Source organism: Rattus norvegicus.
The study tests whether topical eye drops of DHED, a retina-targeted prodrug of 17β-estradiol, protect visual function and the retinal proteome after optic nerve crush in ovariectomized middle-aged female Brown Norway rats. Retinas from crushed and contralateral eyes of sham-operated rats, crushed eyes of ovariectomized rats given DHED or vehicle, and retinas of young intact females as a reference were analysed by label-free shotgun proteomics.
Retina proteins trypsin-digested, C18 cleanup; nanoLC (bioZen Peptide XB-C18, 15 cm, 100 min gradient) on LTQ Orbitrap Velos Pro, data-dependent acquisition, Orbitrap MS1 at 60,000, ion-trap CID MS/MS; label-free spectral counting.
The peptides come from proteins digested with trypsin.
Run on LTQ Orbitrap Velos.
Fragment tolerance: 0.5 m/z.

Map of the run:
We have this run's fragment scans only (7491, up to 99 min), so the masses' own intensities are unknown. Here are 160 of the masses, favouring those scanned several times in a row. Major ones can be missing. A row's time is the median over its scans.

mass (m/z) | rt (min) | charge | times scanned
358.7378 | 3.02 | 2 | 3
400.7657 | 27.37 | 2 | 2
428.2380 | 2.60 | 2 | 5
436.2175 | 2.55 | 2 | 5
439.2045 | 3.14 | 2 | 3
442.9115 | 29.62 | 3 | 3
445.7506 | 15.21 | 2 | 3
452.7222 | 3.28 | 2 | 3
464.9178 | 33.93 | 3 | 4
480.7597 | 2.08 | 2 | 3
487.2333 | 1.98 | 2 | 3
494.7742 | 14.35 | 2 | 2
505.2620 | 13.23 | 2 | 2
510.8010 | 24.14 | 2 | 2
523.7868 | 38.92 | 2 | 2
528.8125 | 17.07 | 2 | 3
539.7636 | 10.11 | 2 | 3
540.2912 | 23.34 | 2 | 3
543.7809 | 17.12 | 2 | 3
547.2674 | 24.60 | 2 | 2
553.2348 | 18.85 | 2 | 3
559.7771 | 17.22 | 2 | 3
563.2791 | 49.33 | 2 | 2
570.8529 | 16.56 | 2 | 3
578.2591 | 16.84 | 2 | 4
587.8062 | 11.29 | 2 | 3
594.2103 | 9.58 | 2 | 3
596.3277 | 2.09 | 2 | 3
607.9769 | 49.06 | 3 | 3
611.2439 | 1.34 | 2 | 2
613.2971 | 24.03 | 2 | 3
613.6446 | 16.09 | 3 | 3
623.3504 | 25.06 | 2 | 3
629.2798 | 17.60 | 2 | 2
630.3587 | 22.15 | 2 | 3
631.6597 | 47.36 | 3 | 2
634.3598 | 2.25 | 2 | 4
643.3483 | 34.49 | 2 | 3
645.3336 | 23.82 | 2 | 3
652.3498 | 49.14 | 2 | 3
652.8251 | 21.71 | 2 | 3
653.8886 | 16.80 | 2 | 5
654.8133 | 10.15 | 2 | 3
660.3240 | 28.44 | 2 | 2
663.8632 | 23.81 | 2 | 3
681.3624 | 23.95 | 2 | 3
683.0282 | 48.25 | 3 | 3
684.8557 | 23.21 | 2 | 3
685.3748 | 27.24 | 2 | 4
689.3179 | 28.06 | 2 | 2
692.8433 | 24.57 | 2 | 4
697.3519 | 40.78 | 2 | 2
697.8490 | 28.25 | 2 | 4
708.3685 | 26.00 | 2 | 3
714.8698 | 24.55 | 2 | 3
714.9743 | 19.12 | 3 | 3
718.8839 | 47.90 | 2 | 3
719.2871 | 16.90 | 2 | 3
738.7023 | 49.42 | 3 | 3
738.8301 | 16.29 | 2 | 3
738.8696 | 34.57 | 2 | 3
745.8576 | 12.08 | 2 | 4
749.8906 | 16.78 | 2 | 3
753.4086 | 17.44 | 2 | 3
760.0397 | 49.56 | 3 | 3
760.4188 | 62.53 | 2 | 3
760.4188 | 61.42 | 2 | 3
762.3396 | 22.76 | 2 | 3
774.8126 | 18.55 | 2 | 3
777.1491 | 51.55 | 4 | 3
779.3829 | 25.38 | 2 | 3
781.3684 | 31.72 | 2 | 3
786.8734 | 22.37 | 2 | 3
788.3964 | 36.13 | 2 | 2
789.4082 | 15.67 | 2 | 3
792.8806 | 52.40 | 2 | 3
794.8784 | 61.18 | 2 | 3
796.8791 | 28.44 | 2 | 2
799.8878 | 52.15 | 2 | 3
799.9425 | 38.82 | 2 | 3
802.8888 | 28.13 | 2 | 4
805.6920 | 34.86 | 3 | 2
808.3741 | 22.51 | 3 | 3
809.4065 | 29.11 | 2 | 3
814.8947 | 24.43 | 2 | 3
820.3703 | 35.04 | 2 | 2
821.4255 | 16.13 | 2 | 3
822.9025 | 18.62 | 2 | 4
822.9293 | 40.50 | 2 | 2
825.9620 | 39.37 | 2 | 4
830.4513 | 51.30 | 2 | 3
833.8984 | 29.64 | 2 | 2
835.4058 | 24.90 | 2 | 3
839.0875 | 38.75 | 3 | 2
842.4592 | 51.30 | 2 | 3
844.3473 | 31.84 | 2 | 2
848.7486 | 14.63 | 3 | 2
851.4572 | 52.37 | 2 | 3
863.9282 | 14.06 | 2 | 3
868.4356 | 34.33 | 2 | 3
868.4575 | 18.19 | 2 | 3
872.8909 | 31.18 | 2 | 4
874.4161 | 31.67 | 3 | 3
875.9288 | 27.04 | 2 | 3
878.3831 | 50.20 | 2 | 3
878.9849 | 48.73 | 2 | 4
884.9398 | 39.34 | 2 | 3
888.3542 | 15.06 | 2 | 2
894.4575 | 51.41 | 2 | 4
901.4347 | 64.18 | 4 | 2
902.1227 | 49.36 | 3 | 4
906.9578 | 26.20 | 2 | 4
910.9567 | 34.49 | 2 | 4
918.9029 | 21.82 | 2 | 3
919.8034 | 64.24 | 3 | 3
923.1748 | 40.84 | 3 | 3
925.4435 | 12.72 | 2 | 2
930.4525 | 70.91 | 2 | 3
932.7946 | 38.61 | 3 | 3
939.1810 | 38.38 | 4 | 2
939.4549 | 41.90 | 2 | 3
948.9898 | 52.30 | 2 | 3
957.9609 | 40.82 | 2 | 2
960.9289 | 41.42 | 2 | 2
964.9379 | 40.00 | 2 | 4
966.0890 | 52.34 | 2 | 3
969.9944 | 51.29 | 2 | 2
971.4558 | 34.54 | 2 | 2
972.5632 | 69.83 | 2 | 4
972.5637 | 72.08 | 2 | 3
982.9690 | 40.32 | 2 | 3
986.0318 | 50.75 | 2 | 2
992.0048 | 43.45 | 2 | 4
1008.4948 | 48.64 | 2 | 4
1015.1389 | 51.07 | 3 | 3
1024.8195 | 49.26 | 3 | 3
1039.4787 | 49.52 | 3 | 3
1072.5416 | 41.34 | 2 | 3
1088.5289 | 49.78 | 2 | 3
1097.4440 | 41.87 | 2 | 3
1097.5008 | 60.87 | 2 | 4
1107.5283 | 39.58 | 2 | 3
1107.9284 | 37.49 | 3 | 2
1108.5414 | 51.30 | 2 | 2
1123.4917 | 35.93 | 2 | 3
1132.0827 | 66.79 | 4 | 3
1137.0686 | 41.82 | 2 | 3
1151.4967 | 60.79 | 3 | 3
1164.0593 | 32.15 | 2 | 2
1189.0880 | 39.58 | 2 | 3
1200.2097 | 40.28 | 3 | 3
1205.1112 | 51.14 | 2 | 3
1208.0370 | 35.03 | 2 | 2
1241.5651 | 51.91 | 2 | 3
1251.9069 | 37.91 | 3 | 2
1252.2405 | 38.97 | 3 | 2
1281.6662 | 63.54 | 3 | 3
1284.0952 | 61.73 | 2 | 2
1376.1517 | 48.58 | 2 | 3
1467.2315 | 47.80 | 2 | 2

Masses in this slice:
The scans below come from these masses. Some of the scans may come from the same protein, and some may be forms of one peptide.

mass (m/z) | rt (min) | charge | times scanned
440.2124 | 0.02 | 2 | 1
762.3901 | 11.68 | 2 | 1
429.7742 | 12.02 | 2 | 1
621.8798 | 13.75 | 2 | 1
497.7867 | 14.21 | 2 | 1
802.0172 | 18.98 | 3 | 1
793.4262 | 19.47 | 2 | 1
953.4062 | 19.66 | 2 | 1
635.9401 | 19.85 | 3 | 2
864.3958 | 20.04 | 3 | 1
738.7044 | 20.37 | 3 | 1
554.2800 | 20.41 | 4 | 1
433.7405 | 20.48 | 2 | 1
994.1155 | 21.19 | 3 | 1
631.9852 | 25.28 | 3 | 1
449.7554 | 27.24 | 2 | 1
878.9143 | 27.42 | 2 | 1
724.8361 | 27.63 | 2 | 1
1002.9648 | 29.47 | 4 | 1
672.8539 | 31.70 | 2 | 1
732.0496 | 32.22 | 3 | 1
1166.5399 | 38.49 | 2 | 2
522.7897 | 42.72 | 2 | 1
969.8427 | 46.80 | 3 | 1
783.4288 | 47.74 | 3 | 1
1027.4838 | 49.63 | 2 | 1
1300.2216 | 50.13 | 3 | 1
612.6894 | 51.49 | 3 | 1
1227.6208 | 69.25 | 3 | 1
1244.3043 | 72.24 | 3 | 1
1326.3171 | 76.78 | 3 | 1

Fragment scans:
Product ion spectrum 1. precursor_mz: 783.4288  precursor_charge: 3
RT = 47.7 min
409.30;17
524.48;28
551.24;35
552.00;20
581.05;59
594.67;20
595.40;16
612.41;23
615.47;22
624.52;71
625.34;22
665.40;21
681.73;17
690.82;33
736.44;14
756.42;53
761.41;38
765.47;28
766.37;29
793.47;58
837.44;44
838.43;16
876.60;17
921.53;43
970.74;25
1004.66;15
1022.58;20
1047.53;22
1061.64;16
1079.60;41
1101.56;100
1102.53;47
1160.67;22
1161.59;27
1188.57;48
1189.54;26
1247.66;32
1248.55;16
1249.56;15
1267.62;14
Matches: {"RPGTLSPQPLLSPQDPAALSFR": "very likely"}
Source protein: Purkinje cell protein 2 (Pcp2, A0A8I5ZW35)
Explained peaks:
1101.56 y10
624.52 b12 2+
581.05 b11 2+
756.42 y14 2+
1188.57 y11
1102.53 y10 iso1
837.44 b8
761.41 y7
551.24 y10 2+
1247.66 b12
524.48 b10 2+
1189.54 y11 iso1
970.74 b19 2+
612.41 b6
1047.53 b10
1160.67 b11
615.47 b12-H2O 2+
594.67 y11 2+
409.30 y3
838.43 b8 iso1
1248.55 b12 iso1

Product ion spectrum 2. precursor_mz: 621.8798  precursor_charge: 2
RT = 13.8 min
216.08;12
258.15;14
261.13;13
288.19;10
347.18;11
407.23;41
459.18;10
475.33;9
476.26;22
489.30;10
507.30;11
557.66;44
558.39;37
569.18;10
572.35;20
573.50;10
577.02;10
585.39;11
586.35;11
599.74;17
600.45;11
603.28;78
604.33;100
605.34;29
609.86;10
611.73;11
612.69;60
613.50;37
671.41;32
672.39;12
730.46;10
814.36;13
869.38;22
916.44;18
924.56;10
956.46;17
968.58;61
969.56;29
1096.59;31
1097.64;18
Matches: {"TRVSNLPTVKK": "near certain"}
Source protein: Glutathione S-transferase alpha-3 (Gsta3, P04904) (or a close relative)
Explained peaks:
968.58 b9
612.69 parent-H2O 2+
558.39 b5
671.41 b6
1096.59 b10
969.56 b9 iso1
869.38 b8
572.35 y5
1097.64 b10 iso1
258.15 b2
672.39 b6 iso1
573.50 y5 iso1
475.33 y4

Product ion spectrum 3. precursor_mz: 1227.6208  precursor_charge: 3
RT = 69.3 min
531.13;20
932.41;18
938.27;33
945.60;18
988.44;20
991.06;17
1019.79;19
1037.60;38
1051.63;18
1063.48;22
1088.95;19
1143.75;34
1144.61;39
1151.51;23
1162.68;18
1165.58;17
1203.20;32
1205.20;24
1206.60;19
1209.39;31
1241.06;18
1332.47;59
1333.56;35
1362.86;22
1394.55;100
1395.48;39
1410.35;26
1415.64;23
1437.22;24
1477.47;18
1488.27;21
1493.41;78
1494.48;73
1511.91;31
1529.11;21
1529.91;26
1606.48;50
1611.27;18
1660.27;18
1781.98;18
Matches: {"LAAAQADMESSKEPGLFDLVIVNDNLDEAYVTLK as its M+1 isotope": "very likely"}
Source protein: Guanylate kinase (Guk1, A6HEY0)
Explained peaks:
1394.55 y12
1493.41 y13 or b28 2+
1332.47 b13
1606.48 y14
1395.48 y12 iso1
1037.60 b20 2+
1333.56 b13 iso1
1143.75 b22 2+
938.27 y8
1203.20 b12
1362.86 b26-H2O 2+ or b26-NH3 2+
1529.11 b29 2+
988.44 b10 or b19 2+
1088.95 y19-NH3 2+ or y19-H2O 2+
1611.27 b30 2+
1660.27 b31 2+

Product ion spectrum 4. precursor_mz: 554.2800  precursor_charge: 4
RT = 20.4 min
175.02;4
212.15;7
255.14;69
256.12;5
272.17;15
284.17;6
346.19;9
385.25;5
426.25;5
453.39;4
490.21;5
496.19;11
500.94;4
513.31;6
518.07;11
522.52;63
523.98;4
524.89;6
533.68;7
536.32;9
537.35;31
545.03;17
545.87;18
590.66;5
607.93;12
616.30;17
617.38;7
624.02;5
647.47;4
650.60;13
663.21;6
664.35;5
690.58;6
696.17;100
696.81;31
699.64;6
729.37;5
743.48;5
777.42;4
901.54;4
Matches: {"KHGGPADEERHVGDLGNVAAGK": "very likely"}
Source protein: Superoxide dismutase [Cu-Zn] (Sod1, P07632)
Explained peaks:
696.17 y21 3+
616.30 y7
650.60 y20 3+
607.93 b11 2+
518.07 y15 3+
496.19 b14 3+
346.19 y4
617.38 y7 iso1
663.21 b7
729.37 y8
743.48 b14 2+
500.94 y11 2+
901.54 y10

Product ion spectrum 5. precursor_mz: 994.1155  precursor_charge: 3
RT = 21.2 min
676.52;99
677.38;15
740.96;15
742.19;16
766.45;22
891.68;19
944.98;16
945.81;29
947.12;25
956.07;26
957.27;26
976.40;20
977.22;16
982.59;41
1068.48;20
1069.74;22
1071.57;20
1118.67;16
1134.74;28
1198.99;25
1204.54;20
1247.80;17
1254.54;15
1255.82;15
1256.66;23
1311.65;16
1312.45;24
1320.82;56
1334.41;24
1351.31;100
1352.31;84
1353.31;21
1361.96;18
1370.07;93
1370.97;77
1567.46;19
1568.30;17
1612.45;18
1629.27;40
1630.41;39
Matches: {"IKVENEENDQTLSEPGESSKEENC(+57.02)SK": "near certain"}
Source protein: Swi5-dependent recombination DNA repair protein 1 homolog (Sfr1, Q6TXG9)
Explained peaks:
1351.31 y12
676.52 y12 2+
1370.07 y24 2+
1352.31 y12 iso1
1320.82 y23 2+
1134.74 y20 2+
1198.99 y21 2+
1334.41 y12-NH3
1069.74 y19 2+
1068.48 y9
1071.57 b9
891.68 y16 2+
1567.46 y14
1568.30 y14 iso1
1311.65 y23-H2O 2+
1255.82 y22 2+
1254.54 y11
740.96 y13 2+

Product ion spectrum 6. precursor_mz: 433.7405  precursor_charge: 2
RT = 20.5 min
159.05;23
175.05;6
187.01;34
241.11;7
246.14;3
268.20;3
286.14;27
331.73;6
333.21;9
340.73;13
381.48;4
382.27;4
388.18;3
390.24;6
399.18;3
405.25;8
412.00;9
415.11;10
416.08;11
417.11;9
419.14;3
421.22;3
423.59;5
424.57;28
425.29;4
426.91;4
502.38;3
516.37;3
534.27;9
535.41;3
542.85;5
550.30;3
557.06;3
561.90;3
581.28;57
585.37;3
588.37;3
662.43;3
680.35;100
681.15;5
Matches: {"SVVFTSAR": "near certain"}
Source protein: carbonic anhydrase (Ca14, A0A8I6AHH2)
Explained peaks:
680.35 y6
581.28 y5
187.01 b2
424.57 parent-H2O 2+
286.14 b3
159.05 a2
340.73 y6 2+
534.27 b5
333.21 y3
405.25 a4
390.24 y7 2+
175.05 y1
681.15 y6 iso1
535.41 b5 iso1
246.14 y2
662.43 y6-H2O
268.20 b3-H2O

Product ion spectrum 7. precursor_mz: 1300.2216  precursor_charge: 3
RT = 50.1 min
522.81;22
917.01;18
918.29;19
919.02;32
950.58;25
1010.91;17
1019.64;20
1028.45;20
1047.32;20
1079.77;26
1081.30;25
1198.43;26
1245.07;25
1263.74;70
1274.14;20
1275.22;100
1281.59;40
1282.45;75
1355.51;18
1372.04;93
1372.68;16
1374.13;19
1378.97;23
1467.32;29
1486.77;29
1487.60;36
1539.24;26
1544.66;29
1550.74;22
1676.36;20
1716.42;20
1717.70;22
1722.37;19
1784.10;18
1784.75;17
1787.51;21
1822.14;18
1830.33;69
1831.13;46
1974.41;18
Matches: {"GFGSFRFPSGNQGGAGPSQGSGGGTGGNVYTEDNDDDLYG": "toss-up"}
Source protein: Transitional endoplasmic reticulum ATPase (Vcp, P46462), if the peptide is right
Explained peaks:
1372.04 b30 2+
1282.45 b12
1830.33 b38 2+
1281.59 b29-H2O 2+
1487.60 b32 2+
919.02 b19 2+
1544.66 b33 2+
1019.64 b22 2+
1822.14 b38-H2O 2+ or b38-NH3 2+
1010.91 b22-NH3 2+ or b22-H2O 2+

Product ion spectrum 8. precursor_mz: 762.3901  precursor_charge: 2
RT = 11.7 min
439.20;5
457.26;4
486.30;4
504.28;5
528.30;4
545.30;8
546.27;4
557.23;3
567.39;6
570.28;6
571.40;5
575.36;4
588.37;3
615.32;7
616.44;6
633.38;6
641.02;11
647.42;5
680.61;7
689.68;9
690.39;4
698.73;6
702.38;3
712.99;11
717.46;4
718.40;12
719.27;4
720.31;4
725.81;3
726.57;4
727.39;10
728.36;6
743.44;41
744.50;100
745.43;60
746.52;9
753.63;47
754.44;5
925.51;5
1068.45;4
Matches: {"QDVQKTQEKYEK": "near certain"}
Source protein: Protein kinase C and casein kinase substrate in neurons protein 1 (Pacsin1, Q9Z0W5)
Explained peaks:
753.63 parent-H2O 2+
641.02 y10 2+
689.68 y11-H2O 2+ or b11 2+
567.39 y4
925.51 y7
439.20 y3

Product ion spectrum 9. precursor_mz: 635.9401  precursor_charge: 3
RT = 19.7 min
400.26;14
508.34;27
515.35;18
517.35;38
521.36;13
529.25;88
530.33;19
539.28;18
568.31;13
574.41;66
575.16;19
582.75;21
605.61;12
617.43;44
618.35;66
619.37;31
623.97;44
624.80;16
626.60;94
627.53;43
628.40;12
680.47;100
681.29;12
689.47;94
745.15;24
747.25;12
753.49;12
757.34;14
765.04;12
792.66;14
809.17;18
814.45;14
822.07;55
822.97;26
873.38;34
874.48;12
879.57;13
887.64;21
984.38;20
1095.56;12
Matches: {"AAEQEPSC(+57.02)PGTC(+57.02)DVQTR": "very likely"}
Source protein: Isoform 3 of Cyclic nucleotide-gated channel beta-1 (Cngb1, A0A8I5ZN27-3)
Explained peaks:
689.47 y12 2+
529.25 b5
618.35 y5
517.35 y9 2+
873.38 b8
619.37 y5 iso1
508.34 y9-H2O 2+
530.33 b5 iso1
400.26 b4
879.57 y7
874.48 b8 iso1

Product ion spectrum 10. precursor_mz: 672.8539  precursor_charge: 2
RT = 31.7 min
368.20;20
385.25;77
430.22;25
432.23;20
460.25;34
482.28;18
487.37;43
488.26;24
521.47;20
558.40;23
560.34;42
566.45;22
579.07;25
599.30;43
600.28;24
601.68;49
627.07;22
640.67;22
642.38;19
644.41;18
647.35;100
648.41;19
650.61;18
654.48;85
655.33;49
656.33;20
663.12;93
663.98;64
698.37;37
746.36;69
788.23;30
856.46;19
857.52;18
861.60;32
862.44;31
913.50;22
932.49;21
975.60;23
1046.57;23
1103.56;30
Matches: {"AAVGGGWVSGASVAR": "near certain"}
Source protein: Retinal guanylyl cyclase 1 (Gucy2e, P51840)
Explained peaks:
647.35 y7
385.25 a6
746.36 y8
599.30 b7
560.34 y6
698.37 b8
1103.56 y12
1046.57 y11
913.50 b11
932.49 y9
432.23 y4
648.41 y7 iso1

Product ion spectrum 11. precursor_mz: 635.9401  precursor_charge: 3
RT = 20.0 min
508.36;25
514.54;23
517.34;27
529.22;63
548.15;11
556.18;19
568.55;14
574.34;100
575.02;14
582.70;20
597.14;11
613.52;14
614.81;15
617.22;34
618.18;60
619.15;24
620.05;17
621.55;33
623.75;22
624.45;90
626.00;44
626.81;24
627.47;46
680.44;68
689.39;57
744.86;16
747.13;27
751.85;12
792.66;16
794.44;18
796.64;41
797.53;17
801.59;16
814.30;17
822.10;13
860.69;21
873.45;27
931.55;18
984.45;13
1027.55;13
Same precursor as scan 9 and at about the same time. Recurring here: that scan's b5, y5, y9 2+ and y12 2+.
Matches: {"AAEQEPSC(+57.02)PGTC(+57.02)DVQTR": "very likely"}
Source protein: Isoform 3 of Cyclic nucleotide-gated channel beta-1 (Cngb1, A0A8I5ZN27-3)
Explained peaks:
529.22 b5
618.18 y5
689.39 y12 2+
626.00 b6
517.34 y9 2+
873.45 b8 or y15-H2O 2+
626.81 b6 iso1
619.15 y5 iso1
514.54 b10 2+
1027.55 b10
751.85 b14 2+
597.14 y10 2+

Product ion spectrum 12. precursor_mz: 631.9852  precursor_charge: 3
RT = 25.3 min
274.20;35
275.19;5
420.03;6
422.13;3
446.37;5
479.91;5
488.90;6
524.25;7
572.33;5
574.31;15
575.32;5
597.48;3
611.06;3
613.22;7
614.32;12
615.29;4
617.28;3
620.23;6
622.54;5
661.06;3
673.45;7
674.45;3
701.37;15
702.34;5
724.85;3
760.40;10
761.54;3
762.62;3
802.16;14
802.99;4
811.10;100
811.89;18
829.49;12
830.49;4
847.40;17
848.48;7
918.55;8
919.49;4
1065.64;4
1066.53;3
Matches: {"TRENAEKFASSVQGDVR": "near certain"}
Source protein: Ketimine reductase mu-crystallin (Crym, Q9QYU4)
Explained peaks:
811.10 b15 2+
274.20 y2
847.40 y8
574.31 y5
701.37 b6
802.16 b15-H2O 2+
829.49 b7
760.40 y7
918.55 y9
673.45 y6
848.48 y8 iso1
488.90 b8 2+
575.32 y5 iso1
702.34 b6 iso1
572.33 b5
446.37 y4
919.49 y9 iso1
1065.64 y10
661.06 b12 2+
761.54 y7 iso1
1066.53 y10 iso1
674.45 y6 iso1
724.85 b13 2+
597.48 y11 2+

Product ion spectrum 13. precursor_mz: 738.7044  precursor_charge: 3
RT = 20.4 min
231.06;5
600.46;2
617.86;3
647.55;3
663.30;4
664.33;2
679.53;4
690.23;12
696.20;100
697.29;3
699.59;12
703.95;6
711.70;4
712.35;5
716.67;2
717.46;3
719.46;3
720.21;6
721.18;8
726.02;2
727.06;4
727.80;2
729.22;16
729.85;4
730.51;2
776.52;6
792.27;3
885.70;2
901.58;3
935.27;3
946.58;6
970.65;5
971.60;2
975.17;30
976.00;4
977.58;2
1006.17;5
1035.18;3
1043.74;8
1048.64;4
The same neutral mass as scan 4, in a different charge state and at about the same time. The peaks in common include that scan's b7, y8, y10 and y21 3+.
Matches: {"KHGGPADEERHVGDLGNVAAGK": "near certain"}
Source protein: Superoxide dismutase [Cu-Zn] (Sod1, P07632)
Explained peaks:
696.20 y21 3+
975.17 y20 2+
729.22 y8
690.23 b21 3+ or y21-H2O 3+
1043.74 y21 2+
776.52 y15 2+
946.58 y19 2+
970.65 b19 2+
1006.17 b20 2+
663.30 b7
901.58 y10
935.27 b18 2+
792.27 b8
885.70 b17 2+

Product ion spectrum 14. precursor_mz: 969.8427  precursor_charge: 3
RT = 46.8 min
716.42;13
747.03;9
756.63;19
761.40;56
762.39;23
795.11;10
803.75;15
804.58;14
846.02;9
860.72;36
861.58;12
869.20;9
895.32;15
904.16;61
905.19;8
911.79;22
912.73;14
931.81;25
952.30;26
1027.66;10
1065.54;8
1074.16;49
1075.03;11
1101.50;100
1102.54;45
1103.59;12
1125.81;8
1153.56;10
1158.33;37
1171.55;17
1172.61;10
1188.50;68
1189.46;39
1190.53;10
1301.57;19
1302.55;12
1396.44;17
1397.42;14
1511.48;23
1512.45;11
Compared with scan 1, the neutral mass is about 559.24 Da heavier. The peaks in common include scan 1's y7, y10, y11 and y14 2+. Shifted by that mass, divided by the ion's charge: scan 1's b6 to 1171.55 (b11 here), b10 2+ to 803.75 (b15 2+ here), b11 2+ to 860.72 (b16 2+ here), b12 2+ to 904.16 (b17 2+ here).
Matches: {"DGMQKRPGTLSPQPLLSPQDPAALSFR": "very likely"}
Source protein: Purkinje cell protein 2 (Pcp2, A0A8I5ZW35)
Explained peaks:
1101.50 y10
1188.50 y11
904.16 b17 2+
761.40 y7
1074.16 b20 2+
1102.54 y10 iso1
1189.46 y11 iso1
1158.33 b22 2+
860.72 b16 2+
952.30 b18 2+
931.81 y26 3+
762.39 y7 iso1
756.63 y14 2+
1301.57 y12
1171.55 b11
803.75 b15 2+
716.42 b6 or b20 3+
1153.56 b11-H2O
1172.61 b11 iso1

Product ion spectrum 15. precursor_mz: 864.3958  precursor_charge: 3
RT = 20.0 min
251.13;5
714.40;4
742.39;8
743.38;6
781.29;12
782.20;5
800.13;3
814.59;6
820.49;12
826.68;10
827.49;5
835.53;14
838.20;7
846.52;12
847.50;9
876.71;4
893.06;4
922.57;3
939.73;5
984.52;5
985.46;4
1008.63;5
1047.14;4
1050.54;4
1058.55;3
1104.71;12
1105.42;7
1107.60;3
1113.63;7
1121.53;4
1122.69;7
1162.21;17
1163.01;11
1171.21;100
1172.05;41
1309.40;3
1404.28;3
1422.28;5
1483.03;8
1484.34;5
Matches: {"LHPESKDDKHGGYENAVHSGALDD": "very likely"}
Source protein: T-complex protein 1 subunit alpha (Tcp1, P28480)
Explained peaks:
1171.21 y22 2+
1162.21 y22-H2O 2+
835.53 y16 2+
781.29 y22 3+
820.49 b23 3+
826.68 y16-H2O 2+ or y23 3+
1122.69 y21 2+
1113.63 y21-H2O 2+
251.13 b2
939.73 b17 2+
714.40 y7
1050.54 b9
893.06 y17 2+
922.57 b8

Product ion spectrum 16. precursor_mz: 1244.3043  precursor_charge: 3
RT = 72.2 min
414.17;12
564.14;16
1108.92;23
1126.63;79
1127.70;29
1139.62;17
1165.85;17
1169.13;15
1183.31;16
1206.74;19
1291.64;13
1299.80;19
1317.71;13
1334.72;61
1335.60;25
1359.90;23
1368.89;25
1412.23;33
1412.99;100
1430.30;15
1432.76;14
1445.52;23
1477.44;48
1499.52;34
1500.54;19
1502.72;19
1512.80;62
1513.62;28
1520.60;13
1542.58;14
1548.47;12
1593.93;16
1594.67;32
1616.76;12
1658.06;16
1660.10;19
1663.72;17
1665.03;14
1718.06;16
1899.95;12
Matches: {"ALIDMYAEGVADLDEIVLHYPYIPPGEKEASLAK": "toss-up"}
Source protein: Glutathione S-transferase alpha-3 (Gsta3, P04904), if the peptide is right
Explained peaks:
1412.99 y26 2+
1126.63 y11
1512.80 y28 2+
1334.72 y24 2+
1477.44 b14 or y27 2+
1499.52 y14
1594.67 y29 2+
1500.54 y14 iso1
1660.10 y30 2+
564.14 y11 2+
1548.47 b28-H2O 2+ or b28-NH3 2+

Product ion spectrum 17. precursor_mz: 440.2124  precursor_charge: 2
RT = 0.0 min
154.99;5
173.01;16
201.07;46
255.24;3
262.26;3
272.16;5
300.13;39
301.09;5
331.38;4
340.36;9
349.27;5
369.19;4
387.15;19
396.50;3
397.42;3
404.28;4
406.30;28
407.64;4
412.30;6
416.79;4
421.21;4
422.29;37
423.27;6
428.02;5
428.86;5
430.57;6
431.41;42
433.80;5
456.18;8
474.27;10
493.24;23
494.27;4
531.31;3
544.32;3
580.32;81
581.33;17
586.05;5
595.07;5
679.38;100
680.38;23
Matches: {"AEVSSGSSR": "near certain"}
Source protein: Adenylate kinase isoenzyme 1 (Ak1, P39069)
Explained peaks:
679.38 y7
580.32 y6
201.07 b2
431.41 parent-H2O 2+
300.13 b3
406.30 y4
493.24 y5
680.38 y7 iso1
387.15 b4
581.33 y6 iso1
173.01 a2
474.27 b5
340.36 y7 2+
456.18 b5-H2O
349.27 y3
272.16 a3
369.19 b4-H2O
494.27 y5 iso1
262.26 y2
531.31 b6

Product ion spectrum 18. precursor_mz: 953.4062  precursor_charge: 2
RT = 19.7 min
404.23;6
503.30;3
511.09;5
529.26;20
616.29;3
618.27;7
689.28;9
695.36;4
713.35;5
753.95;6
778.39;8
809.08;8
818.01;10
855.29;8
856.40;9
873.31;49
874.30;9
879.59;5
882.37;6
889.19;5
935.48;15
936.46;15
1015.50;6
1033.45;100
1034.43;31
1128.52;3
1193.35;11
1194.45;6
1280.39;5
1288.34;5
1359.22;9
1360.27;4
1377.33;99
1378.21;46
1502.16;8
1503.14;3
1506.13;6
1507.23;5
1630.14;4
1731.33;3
Same neutral mass as scan 9, in a different charge state and at about the same time. Recurring here: scan 9's b5, b8, y5, y7 and y12 2+.
Matches: {"AAEQEPSC(+57.02)PGTC(+57.02)DVQTR": "near certain"}
Source protein: Isoform 3 of Cyclic nucleotide-gated channel beta-1 (Cngb1, A0A8I5ZN27-3)
Explained peaks:
1033.45 y9
1377.33 y12
873.31 b8
1378.21 y12 iso1
1034.43 y9 iso1
529.26 b5
1193.35 y10
818.01 y14 2+
874.30 b8 iso1
689.28 y12 2+
856.40 b8-NH3
855.29 b8-H2O
778.39 y6
618.27 y5
404.23 y3
882.37 y15 2+
753.95 y13 2+
1194.45 y10 iso1
1015.50 y9-H2O
1280.39 y11
511.09 b5-H2O
879.59 y7
1288.34 b12
713.35 b7
695.36 b7-H2O
1128.52 b11
503.30 y4

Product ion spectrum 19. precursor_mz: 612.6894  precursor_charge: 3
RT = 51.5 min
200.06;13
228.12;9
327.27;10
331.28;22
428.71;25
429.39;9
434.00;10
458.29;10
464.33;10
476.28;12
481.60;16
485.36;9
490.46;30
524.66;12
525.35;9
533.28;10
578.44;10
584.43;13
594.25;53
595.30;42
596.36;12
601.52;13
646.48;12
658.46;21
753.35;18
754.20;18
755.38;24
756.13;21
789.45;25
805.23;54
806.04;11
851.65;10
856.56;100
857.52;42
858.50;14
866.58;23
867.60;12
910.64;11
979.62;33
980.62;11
Matches: {"KEGGLGPLNIPLLADVTK as its M+1 isotope": "toss-up", "NLVNKEVLHMLVDLAK": "long shot"}
Source protein: Peroxiredoxin-2 (Prdx2, P35704), if the peptide is right
Explained peaks (first sequence):
856.56 y8
857.52 y8 iso1
979.62 b10
490.46 b10 2+
789.45 y16 2+
866.58 b9
867.60 b9 iso1
646.48 y6
980.62 b10 iso1
533.28 y5
434.00 b9 2+
525.35 b6-NH3
485.36 b5 or y9 2+

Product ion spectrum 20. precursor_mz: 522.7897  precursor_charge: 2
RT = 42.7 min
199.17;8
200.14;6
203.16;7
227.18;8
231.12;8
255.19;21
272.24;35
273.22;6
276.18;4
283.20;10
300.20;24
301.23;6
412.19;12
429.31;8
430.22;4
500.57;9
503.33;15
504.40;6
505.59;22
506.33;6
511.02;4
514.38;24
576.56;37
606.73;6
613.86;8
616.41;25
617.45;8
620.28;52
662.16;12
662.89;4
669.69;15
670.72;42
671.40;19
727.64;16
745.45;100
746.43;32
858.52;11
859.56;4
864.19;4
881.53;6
Matches: {"WLELNLEK": "near certain"}
Source protein: Isoform 3 of Cyclic nucleotide-gated channel beta-1 (Cngb1, A0A8I5ZN27-3) (or a close relative)
Explained peaks:
745.45 y6
272.24 a2
746.43 y6 iso1
616.41 y5
300.20 b2
503.33 y4
412.19 b3-NH3
858.52 y7
283.20 b2-NH3
429.31 b3
617.45 y5 iso1
504.40 y4 iso1
881.53 b7-NH3
859.56 y7 iso1
276.18 y2

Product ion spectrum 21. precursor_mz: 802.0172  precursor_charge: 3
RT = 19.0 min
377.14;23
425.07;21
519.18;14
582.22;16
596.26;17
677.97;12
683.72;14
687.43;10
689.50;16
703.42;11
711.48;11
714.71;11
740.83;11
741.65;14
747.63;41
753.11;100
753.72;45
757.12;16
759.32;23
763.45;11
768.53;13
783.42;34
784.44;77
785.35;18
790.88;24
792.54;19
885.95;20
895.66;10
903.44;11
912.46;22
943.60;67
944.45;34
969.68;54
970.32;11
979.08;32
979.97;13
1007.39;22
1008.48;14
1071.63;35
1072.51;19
Matches: unassigned

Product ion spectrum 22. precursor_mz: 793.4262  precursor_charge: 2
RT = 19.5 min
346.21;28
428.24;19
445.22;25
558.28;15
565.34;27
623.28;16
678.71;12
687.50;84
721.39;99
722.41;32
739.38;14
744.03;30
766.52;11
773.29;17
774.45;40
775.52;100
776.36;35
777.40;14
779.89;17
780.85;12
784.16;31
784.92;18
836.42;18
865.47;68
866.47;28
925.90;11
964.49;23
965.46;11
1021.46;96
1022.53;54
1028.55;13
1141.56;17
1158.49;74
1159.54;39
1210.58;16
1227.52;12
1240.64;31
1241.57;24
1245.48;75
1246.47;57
Matches: {"VLKSHGQDYLVGNR": "near certain"}
Source protein: Glutathione S-transferase alpha-3 (Gsta3, P04904) (or a close relative)
Explained peaks:
721.39 y6
1021.46 y9
687.50 y12 2+
1245.48 y11
1158.49 y10
865.47 b8
1246.47 y11 iso1
1022.53 y9 iso1
1159.54 y10 iso1
722.41 y6 iso1
784.16 parent-H2O 2+
1240.64 b11
744.03 y13 2+
866.47 b8 iso1
346.21 y3
565.34 b5
445.22 y4
1241.57 b11 iso1
964.49 y8
428.24 b4
836.42 y7
1141.56 b10
623.28 y11 2+
558.28 y5
1028.55 b9
1227.52 y11-H2O
965.46 y8 iso1

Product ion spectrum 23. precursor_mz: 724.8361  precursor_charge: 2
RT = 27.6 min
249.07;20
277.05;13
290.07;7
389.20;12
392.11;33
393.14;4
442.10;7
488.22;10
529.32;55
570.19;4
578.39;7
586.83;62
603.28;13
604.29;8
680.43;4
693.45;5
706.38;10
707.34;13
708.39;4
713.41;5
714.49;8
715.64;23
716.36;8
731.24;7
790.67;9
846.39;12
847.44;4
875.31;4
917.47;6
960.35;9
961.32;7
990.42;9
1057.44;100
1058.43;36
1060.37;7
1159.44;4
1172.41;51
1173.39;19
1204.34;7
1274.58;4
Matches: {"YLDPNDQDVVDR": "near certain"}
Source protein: Rod outer segment membrane protein 1 (Rom1, Q5PPM7)
Explained peaks:
1057.44 y9
586.83 y10 2+
529.32 y9 2+
1172.41 y10
1058.43 y9 iso1
392.11 b3
715.64 parent-H2O 2+
249.07 a2
1173.39 y10 iso1
603.28 y5 or b5
277.05 b2
846.39 y7 or b7
389.20 y3
488.22 y4
960.35 y8
731.24 y6
1060.37 b9
961.32 b8
290.07 y2
713.41 y6-H2O
1159.44 b10
1274.58 b11
393.14 b3 iso1

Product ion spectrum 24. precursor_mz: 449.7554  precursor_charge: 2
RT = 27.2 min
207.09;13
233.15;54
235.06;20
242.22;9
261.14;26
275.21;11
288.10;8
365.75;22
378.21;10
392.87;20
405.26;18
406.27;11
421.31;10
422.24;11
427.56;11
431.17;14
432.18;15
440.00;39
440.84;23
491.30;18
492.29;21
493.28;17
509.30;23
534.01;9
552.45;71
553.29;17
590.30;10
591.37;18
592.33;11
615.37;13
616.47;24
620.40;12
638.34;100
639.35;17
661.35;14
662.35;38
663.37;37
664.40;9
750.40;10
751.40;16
Matches: {"LFFTDKK": "near certain"}
Source protein: SH2 domain containing 7 (Sh2d7, A0A8I5ZSU9)
Explained peaks:
638.34 y5
233.15 a2
261.14 b2
509.30 b4
491.30 y4
639.35 y5 iso1
275.21 y2

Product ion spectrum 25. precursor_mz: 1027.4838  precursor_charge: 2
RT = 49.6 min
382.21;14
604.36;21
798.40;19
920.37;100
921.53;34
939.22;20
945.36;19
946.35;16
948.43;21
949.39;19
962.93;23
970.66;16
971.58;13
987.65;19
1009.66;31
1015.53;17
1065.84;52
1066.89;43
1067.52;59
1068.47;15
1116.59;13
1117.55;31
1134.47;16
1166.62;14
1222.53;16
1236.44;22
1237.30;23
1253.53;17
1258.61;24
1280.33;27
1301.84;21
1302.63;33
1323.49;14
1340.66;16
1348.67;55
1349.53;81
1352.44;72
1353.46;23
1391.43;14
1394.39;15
Matches: unidentified

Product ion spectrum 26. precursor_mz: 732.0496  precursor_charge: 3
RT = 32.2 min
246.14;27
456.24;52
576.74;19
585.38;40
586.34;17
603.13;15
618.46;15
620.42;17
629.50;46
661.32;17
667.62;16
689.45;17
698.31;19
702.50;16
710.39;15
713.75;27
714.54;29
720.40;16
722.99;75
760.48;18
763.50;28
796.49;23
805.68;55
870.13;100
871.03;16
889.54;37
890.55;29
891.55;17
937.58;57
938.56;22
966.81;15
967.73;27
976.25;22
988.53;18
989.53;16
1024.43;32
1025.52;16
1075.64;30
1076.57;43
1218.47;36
Matches: {"GRTLVTPASASESPAALEPDPK": "very likely"}
Source protein: Receptor expression-enhancing protein 6 (Reep6, Q5XI60)
Explained peaks:
870.13 b18 2+
937.58 y9
805.68 b17 2+
456.24 y4
629.50 b13 2+
585.38 y5
1024.43 y10 or b21 2+
713.75 b15 2+
796.49 b8
938.56 y9 iso1
976.25 b20 2+
698.31 y6
586.34 y5 iso1

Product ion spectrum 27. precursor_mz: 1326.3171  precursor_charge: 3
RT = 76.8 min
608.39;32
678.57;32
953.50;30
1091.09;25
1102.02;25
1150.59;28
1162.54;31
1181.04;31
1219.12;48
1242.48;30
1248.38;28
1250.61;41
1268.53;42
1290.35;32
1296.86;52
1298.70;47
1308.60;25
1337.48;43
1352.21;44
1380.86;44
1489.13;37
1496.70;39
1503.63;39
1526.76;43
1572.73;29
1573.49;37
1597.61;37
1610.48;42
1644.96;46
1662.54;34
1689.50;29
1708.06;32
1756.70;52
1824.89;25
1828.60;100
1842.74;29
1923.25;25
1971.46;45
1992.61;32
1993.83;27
Matches: {"VMEYINRLDNYDAPDIANIAISNELFEEAFAIFR": "very likely"}
Source protein: Clathrin heavy chain 1 (Cltc, P11442)
Explained peaks:
1828.60 b32 2+
1756.70 y15
1526.76 b12
1597.61 b13
1242.48 y10
1572.73 y13
1248.38 b10
1102.02 b19-H2O 2+

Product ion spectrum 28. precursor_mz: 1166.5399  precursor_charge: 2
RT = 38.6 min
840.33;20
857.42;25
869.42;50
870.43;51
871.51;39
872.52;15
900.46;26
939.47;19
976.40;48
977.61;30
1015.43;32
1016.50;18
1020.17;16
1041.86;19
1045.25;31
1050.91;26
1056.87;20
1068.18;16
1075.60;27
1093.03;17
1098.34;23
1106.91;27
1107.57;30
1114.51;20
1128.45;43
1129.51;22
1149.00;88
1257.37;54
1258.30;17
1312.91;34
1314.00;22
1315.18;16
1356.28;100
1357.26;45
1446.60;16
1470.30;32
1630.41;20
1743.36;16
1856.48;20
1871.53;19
Matches: {"LEGGKGDQDDLEVNC(+57.02)LQNNLT": "near certain"}
Source protein: Chondroitin sulfate proteoglycan 5 (Cspg5, Q9ERQ6)
Explained peaks:
1257.37 b12
976.40 y8
1128.45 b11
1015.43 b10
1045.25 y19 2+
1075.60 y9
1106.91 b20 2+
900.46 b9
1129.51 b11 iso1
1630.41 b15
1016.50 b10 iso1
1258.30 b12 iso1

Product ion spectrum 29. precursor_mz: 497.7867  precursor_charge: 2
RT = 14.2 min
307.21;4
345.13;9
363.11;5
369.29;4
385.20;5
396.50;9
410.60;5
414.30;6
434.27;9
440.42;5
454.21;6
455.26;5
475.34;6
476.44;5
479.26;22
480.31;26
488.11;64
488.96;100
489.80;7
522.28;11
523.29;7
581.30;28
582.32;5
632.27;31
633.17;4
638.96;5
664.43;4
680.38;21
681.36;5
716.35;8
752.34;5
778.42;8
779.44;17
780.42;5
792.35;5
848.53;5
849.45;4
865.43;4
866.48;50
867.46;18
Against scan 6, the neutral mass is about 128.09 Da heavier. Recurring here: scan 6's y5 and y6. Shifted by that mass: scan 6's b3 to 414.30 (b4 here).
Matches: {"KSVVFTSAR": "near certain"}
Source protein: carbonic anhydrase (Ca14, A0A8I6AHH2)
Explained peaks:
488.96 parent-H2O 2+
866.48 y8
581.30 y5
680.38 y6
867.46 y8 iso1
779.44 y7
434.27 y4
414.30 b4
582.32 y5 iso1
848.53 y8-H2O
681.36 y6 iso1
780.42 y7 iso1

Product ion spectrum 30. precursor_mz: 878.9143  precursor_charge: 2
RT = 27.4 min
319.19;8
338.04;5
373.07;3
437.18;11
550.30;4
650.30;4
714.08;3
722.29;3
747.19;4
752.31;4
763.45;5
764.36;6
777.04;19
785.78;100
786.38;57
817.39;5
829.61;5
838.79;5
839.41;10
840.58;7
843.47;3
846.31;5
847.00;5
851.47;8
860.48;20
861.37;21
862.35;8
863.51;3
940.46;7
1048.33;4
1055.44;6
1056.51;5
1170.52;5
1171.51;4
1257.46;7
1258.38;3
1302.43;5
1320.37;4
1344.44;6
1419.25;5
Matches: {"VSPESSDDTSTTIVYR": "near certain"}
Source protein: Isoform 2 of Glutaminase kidney isoform, mitochondrial (Gls, P13264-2)
Explained peaks:
785.78 y14 2+
777.04 y14-H2O 2+
437.18 y3
839.41 y7
1257.46 y11
940.46 y8
1055.44 y9
1344.44 y12
338.04 y2
1170.52 y10
817.39 b8
1056.51 y9 iso1
1302.43 b13-H2O
550.30 y4
1320.37 b13
752.31 y6
1171.51 y10 iso1
1258.38 y11 iso1

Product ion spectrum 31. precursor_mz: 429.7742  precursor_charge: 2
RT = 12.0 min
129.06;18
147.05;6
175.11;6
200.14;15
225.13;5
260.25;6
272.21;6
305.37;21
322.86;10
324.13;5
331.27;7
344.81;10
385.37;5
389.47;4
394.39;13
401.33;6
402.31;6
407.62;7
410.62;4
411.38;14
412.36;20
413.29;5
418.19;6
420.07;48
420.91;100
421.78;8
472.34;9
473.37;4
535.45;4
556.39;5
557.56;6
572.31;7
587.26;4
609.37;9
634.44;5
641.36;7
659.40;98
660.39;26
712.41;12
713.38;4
Matches: {"AKSQIALK": "very likely"}
Explained peaks:
420.91 parent-H2O 2+
659.40 y6
660.39 y6 iso1
129.06 y1-H2O
200.14 b2
394.39 y7 2+
712.41 b7
641.36 y6-H2O
572.31 y5
331.27 y3
147.05 y1
260.25 y2
713.38 b7 iso1

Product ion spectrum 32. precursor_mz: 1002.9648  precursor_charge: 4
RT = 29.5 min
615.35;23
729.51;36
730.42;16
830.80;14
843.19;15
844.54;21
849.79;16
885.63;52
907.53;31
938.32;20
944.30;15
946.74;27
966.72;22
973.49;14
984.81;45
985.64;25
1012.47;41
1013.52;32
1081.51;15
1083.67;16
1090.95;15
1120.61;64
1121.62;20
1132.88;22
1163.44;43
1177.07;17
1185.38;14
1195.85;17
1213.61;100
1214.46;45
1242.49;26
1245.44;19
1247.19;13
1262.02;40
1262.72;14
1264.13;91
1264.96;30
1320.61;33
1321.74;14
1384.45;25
Matches: {"IISAHGC(+57.02)KVDNSSLTGESEPQTRSPDC(+57.02)THDNPLETR": "near certain"}
Source protein: Sodium/potassium-transporting ATPase subunit alpha-3 (Atp1a3, P06687)
Explained peaks:
1213.61 y21 2+
1264.13 y22 2+
1120.61 y19 2+
885.63 b17 2+
984.81 b19-H2O 2+
1163.44 y31 3+
1012.47 y17 2+
1262.02 y34 3+
729.51 y6
1320.61 y23 2+
1242.49 y10
1384.45 b26 2+
615.35 y5
966.72 b9
844.54 y7
1245.44 b34 3+
1195.85 b11
730.42 y6 iso1
1090.95 y29 3+
1081.51 b10
843.19 y22 3+
1185.38 y20 2+

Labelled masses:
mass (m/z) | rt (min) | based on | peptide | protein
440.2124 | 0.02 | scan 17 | AEVSSGSSR | Ak1
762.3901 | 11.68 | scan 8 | QDVQKTQEKYEK | Pacsin1
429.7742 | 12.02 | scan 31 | AKSQIALK | -
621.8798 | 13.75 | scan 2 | TRVSNLPTVKK | Gsta3 (or a close relative)
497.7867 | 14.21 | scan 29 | KSVVFTSAR | Ca14
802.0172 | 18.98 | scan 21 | unlabelled | -
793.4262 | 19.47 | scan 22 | VLKSHGQDYLVGNR | Gsta3 (or a close relative)
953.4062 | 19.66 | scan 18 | AAEQEPSC(+57.02)PGTC(+57.02)DVQTR | Cngb1
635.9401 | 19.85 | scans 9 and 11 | AAEQEPSC(+57.02)PGTC(+57.02)DVQTR | Cngb1
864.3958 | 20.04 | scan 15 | LHPESKDDKHGGYENAVHSGALDD | Tcp1
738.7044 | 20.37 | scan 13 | KHGGPADEERHVGDLGNVAAGK | Sod1
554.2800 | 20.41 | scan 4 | KHGGPADEERHVGDLGNVAAGK | Sod1
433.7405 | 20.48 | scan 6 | SVVFTSAR | Ca14
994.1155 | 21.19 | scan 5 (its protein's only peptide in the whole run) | IKVENEENDQTLSEPGESSKEENC(+57.02)SK | Sfr1 (rests on one peptide)
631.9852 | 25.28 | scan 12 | TRENAEKFASSVQGDVR | Crym
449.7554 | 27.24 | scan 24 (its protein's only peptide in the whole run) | LFFTDKK | Sh2d7 (rests on one peptide)
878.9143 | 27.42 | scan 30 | VSPESSDDTSTTIVYR | Gls
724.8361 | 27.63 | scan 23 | YLDPNDQDVVDR | Rom1
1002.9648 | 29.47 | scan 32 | IISAHGC(+57.02)KVDNSSLTGESEPQTRSPDC(+57.02)THDNPLETR | Atp1a3
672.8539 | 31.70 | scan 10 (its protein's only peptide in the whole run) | AAVGGGWVSGASVAR | Gucy2e (rests on one peptide)
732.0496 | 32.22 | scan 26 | GRTLVTPASASESPAALEPDPK | Reep6
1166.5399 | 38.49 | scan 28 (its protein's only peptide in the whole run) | LEGGKGDQDDLEVNC(+57.02)LQNNLT | Cspg5 (rests on one peptide)
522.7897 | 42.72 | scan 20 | WLELNLEK | Cngb1 (or a close relative)
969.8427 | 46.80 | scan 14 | DGMQKRPGTLSPQPLLSPQDPAALSFR | Pcp2
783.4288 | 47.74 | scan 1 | RPGTLSPQPLLSPQDPAALSFR | Pcp2
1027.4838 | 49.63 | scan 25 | unlabelled | -
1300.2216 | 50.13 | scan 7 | GFGSFRFPSGNQGGAGPSQGSGGGTGGNVYTEDNDDDLYG (uncertain) | Vcp, if the peptide is right
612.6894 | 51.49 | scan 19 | KEGGLGPLNIPLLADVTK as its M+1 isotope (only a guess) | Prdx2, if the peptide is right
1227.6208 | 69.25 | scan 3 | LAAAQADMESSKEPGLFDLVIVNDNLDEAYVTLK as its M+1 isotope | Guk1
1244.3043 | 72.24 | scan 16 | ALIDMYAEGVADLDEIVLHYPYIPPGEKEASLAK (uncertain) | Gsta3, if the peptide is right
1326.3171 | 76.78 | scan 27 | VMEYINRLDNYDAPDIANIAISNELFEEAFAIFR | Cltc

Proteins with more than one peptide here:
- Scans 1 and 14: 2 peptides of Purkinje cell protein 2 (Pcp2, A0A8I5ZW35). These scans cover residues 133-159 of its 171 residues.
- Scans 2 and 22: 2 peptides of Glutathione S-transferase alpha-3 (Gsta3, P04904). These scans cover residues 139-152 and 186-196 of its 221 residues. Each could also come from a close relative. Scan 16 may belong here too.
- Scans 6 and 29: 2 peptides of carbonic anhydrase (Ca14, A0A8I6AHH2). These scans cover residues 350-358 of its 363 residues.
- Scans 9, 11, 18 and 20: 2 peptides of Isoform 3 of Cyclic nucleotide-gated channel beta-1 (Cngb1, A0A8I5ZN27-3). These scans cover residues 184-191 and 286-302 of its 309 residues. 1 of the peptides could also come from a close relative.